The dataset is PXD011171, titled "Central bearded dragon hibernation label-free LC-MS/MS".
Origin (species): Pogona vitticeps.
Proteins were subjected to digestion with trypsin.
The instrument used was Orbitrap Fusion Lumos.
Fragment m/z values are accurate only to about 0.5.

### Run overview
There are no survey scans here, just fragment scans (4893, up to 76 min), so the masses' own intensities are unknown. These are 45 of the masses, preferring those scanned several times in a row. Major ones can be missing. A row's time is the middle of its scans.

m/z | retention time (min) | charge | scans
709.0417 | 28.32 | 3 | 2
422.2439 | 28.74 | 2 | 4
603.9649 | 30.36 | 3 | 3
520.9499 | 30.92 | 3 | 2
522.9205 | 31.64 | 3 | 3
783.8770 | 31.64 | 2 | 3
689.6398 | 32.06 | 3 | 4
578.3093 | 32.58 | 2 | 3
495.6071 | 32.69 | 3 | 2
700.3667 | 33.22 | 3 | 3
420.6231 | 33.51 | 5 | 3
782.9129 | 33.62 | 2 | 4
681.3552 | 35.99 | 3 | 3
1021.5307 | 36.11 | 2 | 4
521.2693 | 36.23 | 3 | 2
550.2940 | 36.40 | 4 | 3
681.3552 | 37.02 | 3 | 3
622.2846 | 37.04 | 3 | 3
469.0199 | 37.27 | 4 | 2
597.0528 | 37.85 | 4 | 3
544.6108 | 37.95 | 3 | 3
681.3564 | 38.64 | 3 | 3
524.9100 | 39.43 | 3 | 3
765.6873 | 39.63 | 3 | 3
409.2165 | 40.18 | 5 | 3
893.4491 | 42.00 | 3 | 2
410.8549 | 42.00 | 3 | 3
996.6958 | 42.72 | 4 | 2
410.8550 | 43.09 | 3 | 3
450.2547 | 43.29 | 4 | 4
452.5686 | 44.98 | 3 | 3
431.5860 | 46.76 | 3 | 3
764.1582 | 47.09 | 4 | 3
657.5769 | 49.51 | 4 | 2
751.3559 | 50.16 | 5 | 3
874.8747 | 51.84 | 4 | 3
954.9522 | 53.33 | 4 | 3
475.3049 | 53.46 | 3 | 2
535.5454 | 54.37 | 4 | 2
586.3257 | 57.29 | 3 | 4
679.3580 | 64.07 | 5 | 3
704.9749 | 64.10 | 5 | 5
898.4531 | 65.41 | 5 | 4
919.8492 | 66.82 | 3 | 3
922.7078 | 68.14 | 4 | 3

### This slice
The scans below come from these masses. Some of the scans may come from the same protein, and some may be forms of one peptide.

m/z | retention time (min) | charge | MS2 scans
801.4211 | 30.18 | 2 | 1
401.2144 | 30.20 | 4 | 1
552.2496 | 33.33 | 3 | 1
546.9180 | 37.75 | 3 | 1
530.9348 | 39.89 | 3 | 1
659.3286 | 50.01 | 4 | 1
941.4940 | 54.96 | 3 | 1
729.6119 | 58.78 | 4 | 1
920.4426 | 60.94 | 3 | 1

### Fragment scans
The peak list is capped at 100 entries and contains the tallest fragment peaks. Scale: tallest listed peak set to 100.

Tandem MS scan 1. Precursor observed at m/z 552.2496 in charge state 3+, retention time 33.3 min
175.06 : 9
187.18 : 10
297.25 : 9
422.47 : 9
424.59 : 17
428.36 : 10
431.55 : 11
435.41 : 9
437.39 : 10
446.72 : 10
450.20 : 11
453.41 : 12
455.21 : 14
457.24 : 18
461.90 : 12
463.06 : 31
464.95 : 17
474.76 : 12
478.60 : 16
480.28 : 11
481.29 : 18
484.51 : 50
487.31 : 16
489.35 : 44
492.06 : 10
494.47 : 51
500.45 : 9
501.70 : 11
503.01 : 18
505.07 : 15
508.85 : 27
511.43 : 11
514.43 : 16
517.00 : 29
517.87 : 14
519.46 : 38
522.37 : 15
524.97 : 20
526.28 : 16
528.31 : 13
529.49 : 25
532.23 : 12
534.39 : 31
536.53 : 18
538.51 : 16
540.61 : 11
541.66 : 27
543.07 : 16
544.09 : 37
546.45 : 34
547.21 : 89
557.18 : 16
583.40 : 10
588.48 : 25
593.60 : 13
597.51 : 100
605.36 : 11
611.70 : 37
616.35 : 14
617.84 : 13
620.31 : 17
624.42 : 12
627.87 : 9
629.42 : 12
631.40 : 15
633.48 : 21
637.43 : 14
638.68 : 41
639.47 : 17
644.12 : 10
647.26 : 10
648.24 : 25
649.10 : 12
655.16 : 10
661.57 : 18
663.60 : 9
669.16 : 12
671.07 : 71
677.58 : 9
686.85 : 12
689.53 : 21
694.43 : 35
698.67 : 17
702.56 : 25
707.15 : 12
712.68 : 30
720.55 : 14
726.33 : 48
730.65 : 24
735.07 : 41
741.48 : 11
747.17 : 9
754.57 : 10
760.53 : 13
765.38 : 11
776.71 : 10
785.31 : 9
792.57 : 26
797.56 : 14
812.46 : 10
Candidates:
1. ADQM[Oxidation]TDESLESTRR (0.99)
Matched peaks: 175.06 = y1, 187.18 = b2, 489.35 = y8(2+), 519.46 = y4, 546.45 = precursor-H2O(3+), 547.21 = y9(2+), 597.51 = y10(2+), 648.24 = y5, 649.10 = y5 13C, 671.07 = y11(2+), 735.07 = y12(2+), 792.57 = y13(2+)

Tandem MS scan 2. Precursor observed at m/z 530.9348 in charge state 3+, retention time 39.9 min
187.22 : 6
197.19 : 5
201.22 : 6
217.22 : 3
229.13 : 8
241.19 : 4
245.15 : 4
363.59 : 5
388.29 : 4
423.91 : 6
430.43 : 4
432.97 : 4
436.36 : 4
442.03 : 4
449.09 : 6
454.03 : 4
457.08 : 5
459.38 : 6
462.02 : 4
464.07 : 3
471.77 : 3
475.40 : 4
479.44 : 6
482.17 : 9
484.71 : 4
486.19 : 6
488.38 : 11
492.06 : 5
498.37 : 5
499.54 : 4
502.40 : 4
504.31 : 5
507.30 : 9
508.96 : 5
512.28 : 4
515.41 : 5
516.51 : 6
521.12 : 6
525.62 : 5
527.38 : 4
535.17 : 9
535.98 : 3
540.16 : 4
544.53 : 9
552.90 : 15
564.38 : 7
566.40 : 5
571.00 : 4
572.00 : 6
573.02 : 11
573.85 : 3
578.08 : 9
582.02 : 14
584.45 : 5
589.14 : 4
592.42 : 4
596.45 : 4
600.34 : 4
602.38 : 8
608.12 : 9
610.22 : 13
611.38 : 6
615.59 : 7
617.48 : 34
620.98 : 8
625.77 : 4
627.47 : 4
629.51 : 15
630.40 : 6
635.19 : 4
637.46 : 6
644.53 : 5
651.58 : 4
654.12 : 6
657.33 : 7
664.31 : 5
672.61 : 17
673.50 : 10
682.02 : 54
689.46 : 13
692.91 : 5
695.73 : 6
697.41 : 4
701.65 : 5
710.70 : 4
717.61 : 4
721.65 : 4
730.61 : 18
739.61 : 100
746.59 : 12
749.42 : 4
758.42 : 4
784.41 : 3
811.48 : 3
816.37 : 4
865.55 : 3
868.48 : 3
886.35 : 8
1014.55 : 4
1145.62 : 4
Candidates:
1. IDEANQRATKMLGSG (0.99)
Matched peaks: 229.13 = b2, 573.02 = y11-H2O(2+), 582.02 = y11(2+), 592.42 = y6, 617.48 = y12(2+), 682.02 = y13(2+), 730.61 = y14-H2O(2+), 739.61 = y14(2+)

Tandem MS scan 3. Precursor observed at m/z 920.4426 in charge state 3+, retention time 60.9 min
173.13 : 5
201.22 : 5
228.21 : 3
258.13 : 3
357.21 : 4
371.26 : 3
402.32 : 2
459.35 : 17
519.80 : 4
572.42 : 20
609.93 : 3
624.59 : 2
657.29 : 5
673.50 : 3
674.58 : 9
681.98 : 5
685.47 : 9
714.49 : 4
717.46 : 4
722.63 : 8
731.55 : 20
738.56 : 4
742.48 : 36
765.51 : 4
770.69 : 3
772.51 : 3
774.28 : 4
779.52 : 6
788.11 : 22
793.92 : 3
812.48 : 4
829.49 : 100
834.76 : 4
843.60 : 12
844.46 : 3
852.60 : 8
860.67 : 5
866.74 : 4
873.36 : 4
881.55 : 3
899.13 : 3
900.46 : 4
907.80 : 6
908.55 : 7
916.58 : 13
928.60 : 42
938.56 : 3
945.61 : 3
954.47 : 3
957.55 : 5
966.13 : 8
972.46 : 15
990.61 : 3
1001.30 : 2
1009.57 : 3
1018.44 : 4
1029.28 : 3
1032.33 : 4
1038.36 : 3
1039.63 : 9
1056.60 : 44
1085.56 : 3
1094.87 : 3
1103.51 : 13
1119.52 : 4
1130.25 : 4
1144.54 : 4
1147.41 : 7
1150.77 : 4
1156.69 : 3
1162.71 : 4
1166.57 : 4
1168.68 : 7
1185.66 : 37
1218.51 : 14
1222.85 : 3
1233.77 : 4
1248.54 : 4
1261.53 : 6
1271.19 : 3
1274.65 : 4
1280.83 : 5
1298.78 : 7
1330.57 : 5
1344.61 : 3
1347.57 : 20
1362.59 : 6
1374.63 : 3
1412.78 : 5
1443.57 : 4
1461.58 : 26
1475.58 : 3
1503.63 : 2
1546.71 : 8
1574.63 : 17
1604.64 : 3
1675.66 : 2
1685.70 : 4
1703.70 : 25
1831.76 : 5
Candidates:
1. VTNDAREGEMDENLEQVSGIIGNLR (0.99)
Matched peaks: 173.13 = a2, 201.22 = b2, 402.32 = y3, 459.35 = y4, 572.42 = y5, 609.93 = b11(2+), 657.29 = b6, 674.58 = b12(2+), 685.47 = y6, 722.63 = b13-H2O(2+) or b13-NH3(2+), 731.55 = b13(2+), 742.48 = y7, 788.11 = b14(2+), 812.48 = y8-NH3, 829.49 = y8, 843.60 = b15-H2O(2+) or b8, 852.60 = b15(2+), 916.58 = b16(2+), 928.60 = y9, 954.47 = b9-H2O, 966.13 = b17(2+), 972.46 = b9, 1009.57 = b18(2+), 1039.63 = y10-NH3, 1056.60 = y10, 1103.51 = b10, 1130.25 = y20(2+), 1168.68 = y11-NH3, 1185.66 = y11, 1218.51 = b11, 1298.78 = y12, 1347.57 = b12, 1412.78 = y13, 1443.57 = b13-H2O, 1461.58 = b13, 1574.63 = b14, 1685.70 = b15-H2O, 1703.70 = b15, 1831.76 = b16

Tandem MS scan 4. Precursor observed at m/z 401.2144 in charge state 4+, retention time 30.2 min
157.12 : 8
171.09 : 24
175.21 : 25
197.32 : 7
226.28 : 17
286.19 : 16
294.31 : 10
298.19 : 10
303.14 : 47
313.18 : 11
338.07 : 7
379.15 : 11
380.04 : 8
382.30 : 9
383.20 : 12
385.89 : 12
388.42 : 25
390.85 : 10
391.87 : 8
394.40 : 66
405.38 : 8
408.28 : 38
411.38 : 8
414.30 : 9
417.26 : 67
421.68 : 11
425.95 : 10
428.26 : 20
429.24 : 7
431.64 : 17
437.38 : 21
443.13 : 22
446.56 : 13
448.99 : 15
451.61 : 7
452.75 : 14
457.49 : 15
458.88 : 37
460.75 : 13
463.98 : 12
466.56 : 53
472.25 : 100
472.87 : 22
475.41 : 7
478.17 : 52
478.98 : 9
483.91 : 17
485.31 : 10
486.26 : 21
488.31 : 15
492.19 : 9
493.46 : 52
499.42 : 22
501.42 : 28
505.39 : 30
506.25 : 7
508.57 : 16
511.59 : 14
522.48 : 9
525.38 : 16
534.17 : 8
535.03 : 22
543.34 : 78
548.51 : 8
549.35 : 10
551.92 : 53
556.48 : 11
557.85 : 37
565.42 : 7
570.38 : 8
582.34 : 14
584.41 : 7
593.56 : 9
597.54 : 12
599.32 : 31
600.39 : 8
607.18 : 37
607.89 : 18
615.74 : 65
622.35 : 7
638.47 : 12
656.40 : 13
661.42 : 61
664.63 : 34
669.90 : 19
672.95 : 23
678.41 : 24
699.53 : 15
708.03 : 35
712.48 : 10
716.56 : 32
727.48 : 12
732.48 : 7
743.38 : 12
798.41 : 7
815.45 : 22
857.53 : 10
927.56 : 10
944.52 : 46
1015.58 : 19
Candidates:
1. AVSNKTRIDEANQR (0.99)
Matched peaks: 157.12 = y1-H2O, 171.09 = b2, 175.21 = y1, 286.19 = y2-NH3, 303.14 = y2, 379.15 = b7(2+), 417.26 = y3, 478.17 = y12(3+), 488.31 = y4, 493.46 = b9(2+), 501.42 = y8(2+), 551.92 = y9(2+), 557.85 = b10(2+), 593.56 = b11(2+), 615.74 = y10(2+), 672.95 = y11(2+), 716.56 = y12(2+), 732.48 = y6

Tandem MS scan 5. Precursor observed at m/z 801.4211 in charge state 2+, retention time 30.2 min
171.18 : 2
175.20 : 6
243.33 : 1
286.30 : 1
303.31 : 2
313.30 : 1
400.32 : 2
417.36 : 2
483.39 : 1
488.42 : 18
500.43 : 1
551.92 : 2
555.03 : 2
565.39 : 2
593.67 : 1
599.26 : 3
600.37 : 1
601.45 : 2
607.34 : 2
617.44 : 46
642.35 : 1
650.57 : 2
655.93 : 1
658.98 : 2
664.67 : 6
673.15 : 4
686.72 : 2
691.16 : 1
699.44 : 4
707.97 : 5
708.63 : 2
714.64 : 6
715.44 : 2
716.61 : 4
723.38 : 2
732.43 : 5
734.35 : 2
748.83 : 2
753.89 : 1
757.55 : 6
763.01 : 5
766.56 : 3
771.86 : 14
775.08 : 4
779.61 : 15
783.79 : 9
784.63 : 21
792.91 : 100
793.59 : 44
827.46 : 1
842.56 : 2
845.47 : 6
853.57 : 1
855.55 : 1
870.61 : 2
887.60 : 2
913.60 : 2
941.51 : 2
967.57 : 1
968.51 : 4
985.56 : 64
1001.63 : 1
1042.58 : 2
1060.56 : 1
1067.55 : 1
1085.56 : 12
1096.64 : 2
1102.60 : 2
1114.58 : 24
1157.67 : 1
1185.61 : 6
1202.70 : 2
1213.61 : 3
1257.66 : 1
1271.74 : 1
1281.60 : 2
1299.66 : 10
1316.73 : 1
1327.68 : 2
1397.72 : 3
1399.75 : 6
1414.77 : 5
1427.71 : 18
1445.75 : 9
Same neutral mass as scan 4, at another charge and at about the same time. The peaks in common include that scan's y1, y4, y6, y11(2+) and y12(2+).
Candidates:
1. AVSNKTRIDEANQR (0.99)
Matched peaks: 175.20 = y1, 400.32 = y3-NH3, 488.42 = y4, 599.26 = y5-H2O, 617.44 = y5, 673.15 = y11(2+), 716.61 = y12(2+), 732.43 = y6, 757.55 = b7, 792.91 = precursor-H2O(2+), 845.47 = y7, 870.61 = b8, 968.51 = b9-NH3, 985.56 = b9, 1085.56 = y9-NH3, 1114.58 = b10, 1185.61 = b11, 1213.61 = y10-NH3, 1299.66 = b12, 1399.75 = a13, 1414.77 = y12-NH3, 1427.71 = b13

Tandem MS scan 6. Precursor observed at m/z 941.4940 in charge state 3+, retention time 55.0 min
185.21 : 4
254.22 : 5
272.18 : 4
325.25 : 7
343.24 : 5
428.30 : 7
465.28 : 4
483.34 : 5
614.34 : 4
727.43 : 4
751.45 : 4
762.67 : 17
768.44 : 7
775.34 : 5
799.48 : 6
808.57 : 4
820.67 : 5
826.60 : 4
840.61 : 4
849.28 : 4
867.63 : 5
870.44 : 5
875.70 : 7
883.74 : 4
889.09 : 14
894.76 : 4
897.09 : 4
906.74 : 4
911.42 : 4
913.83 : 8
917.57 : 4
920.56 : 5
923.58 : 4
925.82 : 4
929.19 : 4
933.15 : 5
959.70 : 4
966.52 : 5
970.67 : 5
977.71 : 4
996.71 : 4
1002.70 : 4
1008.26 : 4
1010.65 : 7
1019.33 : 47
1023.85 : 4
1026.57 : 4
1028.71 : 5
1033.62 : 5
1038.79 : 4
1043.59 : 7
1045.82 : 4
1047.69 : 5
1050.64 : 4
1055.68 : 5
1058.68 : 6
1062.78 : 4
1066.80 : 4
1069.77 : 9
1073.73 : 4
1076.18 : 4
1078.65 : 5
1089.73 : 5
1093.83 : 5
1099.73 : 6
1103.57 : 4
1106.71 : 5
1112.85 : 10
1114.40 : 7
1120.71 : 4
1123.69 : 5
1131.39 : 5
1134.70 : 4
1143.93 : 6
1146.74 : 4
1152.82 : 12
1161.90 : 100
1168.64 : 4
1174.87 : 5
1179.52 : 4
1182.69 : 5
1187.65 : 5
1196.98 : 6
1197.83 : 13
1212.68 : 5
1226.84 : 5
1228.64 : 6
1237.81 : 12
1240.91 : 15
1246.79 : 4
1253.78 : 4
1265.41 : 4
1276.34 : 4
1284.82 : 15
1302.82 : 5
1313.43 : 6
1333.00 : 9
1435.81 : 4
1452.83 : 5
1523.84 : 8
Candidates:
1. SAPSSAPSTPLSTDAPEFLVVPKDRPR (0.99)
Matched peaks: 343.24 = b4, 428.30 = y3, 762.67 = y13(2+), 867.63 = y7, 870.44 = y15(2+), 889.09 = y25(3+), 966.52 = y8, 1019.33 = y18(2+), 1069.77 = y19(2+), 1112.85 = y20(2+), 1152.82 = y21-H2O(2+), 1161.90 = y21(2+), 1226.84 = y10, 1240.91 = y23(2+), 1333.00 = y25(2+), 1452.83 = y12, 1523.84 = y13

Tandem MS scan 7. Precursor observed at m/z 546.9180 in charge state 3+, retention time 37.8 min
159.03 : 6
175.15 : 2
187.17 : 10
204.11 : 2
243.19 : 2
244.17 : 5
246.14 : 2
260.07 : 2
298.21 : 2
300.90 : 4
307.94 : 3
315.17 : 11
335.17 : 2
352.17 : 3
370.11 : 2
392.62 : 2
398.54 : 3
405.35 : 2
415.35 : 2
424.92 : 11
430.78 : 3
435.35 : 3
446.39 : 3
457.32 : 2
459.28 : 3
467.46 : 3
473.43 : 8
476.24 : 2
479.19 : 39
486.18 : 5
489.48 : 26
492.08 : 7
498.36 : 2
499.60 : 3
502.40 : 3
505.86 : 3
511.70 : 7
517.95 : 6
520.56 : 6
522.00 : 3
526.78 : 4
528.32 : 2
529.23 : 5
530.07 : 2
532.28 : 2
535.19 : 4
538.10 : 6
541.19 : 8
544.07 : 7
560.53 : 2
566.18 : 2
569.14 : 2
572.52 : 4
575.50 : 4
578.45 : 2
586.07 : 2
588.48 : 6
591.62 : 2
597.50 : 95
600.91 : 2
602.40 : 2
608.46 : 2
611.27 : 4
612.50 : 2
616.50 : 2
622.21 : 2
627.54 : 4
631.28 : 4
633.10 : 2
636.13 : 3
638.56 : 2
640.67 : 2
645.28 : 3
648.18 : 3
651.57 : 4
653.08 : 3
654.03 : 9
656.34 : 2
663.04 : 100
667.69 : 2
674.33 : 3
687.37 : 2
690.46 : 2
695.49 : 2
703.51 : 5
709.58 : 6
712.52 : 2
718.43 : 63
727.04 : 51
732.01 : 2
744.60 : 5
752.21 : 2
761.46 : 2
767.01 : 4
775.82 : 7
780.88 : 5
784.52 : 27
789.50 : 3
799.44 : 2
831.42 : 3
Against scan 1, this peptide measures about 15.99 Da lighter. Shared peaks include that scan's b2, y1, y8(2+) and y10(2+). Moved by the same mass, divided by the ion's charge: scan 1's y11(2+) to 663.04, y12(2+) to 727.04, y13(2+) to 784.52.
Candidates:
1. ADQMTDESLESTRR (0.99)
Matched peaks: 175.15 = y1, 187.17 = b2, 315.17 = b3, 424.92 = y7(2+), 489.48 = y8(2+), 541.19 = precursor-H2O(3+), 597.50 = y10(2+), 654.03 = y11-H2O(2+), 663.04 = y11(2+), 727.04 = y12(2+), 761.46 = y6, 784.52 = y13(2+)

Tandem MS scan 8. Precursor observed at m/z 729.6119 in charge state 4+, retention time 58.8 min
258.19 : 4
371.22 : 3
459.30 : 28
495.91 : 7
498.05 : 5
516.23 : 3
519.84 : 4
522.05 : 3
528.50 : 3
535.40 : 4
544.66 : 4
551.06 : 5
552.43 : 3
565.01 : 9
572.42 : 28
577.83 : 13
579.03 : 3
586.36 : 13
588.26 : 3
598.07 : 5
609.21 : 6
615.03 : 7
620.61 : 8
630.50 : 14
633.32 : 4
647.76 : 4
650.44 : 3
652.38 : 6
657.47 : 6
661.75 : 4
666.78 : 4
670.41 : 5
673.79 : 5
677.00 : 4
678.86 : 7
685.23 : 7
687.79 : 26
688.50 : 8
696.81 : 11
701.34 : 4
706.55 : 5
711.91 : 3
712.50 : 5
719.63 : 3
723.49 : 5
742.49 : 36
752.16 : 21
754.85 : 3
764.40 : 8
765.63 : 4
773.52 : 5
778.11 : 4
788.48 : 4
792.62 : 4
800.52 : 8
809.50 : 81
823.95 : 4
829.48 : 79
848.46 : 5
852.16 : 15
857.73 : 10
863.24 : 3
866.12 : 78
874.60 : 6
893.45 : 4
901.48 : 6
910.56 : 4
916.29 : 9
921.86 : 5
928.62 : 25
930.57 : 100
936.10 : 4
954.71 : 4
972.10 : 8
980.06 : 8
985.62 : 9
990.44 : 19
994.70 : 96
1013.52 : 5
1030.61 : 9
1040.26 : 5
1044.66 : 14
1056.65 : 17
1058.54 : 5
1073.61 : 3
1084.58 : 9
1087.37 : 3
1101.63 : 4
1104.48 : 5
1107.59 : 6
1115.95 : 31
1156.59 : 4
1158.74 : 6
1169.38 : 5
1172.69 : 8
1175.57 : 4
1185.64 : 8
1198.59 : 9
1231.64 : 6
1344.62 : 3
Compared with scan 3, the neutral mass is about 156.11 Da heavier. Shared peaks include that scan's y4, y5, y7, y8, y9, y10 and y11. Moved by the same mass, divided by the ion's charge: that scan's b11(2+) to 687.79 (b12(2+) here), b13(2+) to 809.50 (b14(2+) here), b14(2+) to 866.12 (b15(2+) here), b15(2+) to 930.57 (b16(2+) here), b16(2+) to 994.70 (b17(2+) here).
Candidates:
1. RVTNDAREGEMDENLEQVSGIIGNLR (0.99)
Matched peaks: 459.30 = y4, 565.01 = b10(2+), 572.42 = y5, 577.83 = b15(3+), 586.36 = b5, 620.61 = b16(3+), 630.50 = b11(2+), 687.79 = b12(2+), 742.49 = y7, 800.52 = b14-H2O(2+), 809.50 = b14(2+), 829.48 = y8, 866.12 = b15(2+), 910.56 = y9-H2O, 928.62 = y9, 930.57 = b16(2+), 985.62 = b17-H2O(2+), 994.70 = b17(2+), 1056.65 = y10, 1115.95 = b20(2+), 1172.69 = b21(2+), 1185.64 = y11

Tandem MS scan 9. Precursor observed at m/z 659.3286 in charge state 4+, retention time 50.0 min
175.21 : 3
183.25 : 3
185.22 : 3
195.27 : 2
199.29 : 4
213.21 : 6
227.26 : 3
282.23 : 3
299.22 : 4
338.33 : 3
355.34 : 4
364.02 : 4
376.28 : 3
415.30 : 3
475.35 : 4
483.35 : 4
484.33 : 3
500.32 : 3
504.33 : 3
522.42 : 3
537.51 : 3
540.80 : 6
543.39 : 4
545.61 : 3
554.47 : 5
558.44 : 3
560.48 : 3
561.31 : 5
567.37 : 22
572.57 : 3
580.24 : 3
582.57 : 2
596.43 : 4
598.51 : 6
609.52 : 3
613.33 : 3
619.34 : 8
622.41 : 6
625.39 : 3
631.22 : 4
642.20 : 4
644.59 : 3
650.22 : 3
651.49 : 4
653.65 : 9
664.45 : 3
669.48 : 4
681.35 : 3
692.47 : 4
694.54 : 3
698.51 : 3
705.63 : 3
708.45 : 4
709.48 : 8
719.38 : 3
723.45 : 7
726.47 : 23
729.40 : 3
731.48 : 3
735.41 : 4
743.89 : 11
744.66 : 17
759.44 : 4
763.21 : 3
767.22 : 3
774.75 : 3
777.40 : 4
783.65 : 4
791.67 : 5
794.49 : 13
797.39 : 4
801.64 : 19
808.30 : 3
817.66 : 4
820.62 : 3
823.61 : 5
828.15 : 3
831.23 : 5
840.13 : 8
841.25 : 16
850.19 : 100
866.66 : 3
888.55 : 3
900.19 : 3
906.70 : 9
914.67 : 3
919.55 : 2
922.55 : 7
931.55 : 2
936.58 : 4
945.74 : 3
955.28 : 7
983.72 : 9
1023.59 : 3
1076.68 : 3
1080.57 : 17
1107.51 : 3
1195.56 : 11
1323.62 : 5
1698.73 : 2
Candidates:
1. ILQEGQGPLPDYQDGTKATFHYR (0.99)
Matched peaks: 175.21 = y1, 199.29 = a2, 227.26 = b2, 355.34 = b3, 475.35 = y3, 567.37 = y14(3+), 622.41 = y4, 651.49 = b6-H2O, 653.65 = y11-H2O(2+), 669.48 = b6, 708.45 = b7-H2O, 709.48 = b7-NH3, 723.45 = y5, 726.47 = b7, 743.89 = y12(2+), 777.40 = y6-NH3, 794.49 = y6, 801.64 = y13(2+), 823.61 = b8, 841.25 = y22(3+) or y14-H2O(2+), 850.19 = y14(2+), 906.70 = y15(2+), 919.55 = b9-NH3, 922.55 = y7, 936.58 = b9, 983.72 = y17(2+), 1023.59 = y8, 1080.57 = y9 or b20(2+), 1195.56 = y10 or y21-H2O(2+)

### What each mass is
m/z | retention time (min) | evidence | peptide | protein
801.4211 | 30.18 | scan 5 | AVSNKTRIDEANQR | SNAP25
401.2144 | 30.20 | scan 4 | AVSNKTRIDEANQR | SNAP25
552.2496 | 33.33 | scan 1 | ADQM[Oxidation]TDESLESTRR | SNAP25
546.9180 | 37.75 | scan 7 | ADQMTDESLESTRR | SNAP25
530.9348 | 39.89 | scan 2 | IDEANQRATKMLGSG | SNAP25
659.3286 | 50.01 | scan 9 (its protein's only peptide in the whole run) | ILQEGQGPLPDYQDGTKATFHYR | AIP (rests on one peptide)
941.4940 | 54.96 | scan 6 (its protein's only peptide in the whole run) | SAPSSAPSTPLSTDAPEFLVVPKDRPR | PITPNC1 (rests on one peptide)
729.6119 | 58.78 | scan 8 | RVTNDAREGEMDENLEQVSGIIGNLR | SNAP25
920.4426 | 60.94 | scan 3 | VTNDAREGEMDENLEQVSGIIGNLR | SNAP25

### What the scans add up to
- Scans 1, 2, 3, 4, 5, 7 and 8: 5 peptides of Multifunctional fusion protein (SNAP25, A0A6J0UT97). These scans cover residues 18-31, 136-161 and 185-206 of its 206 residues.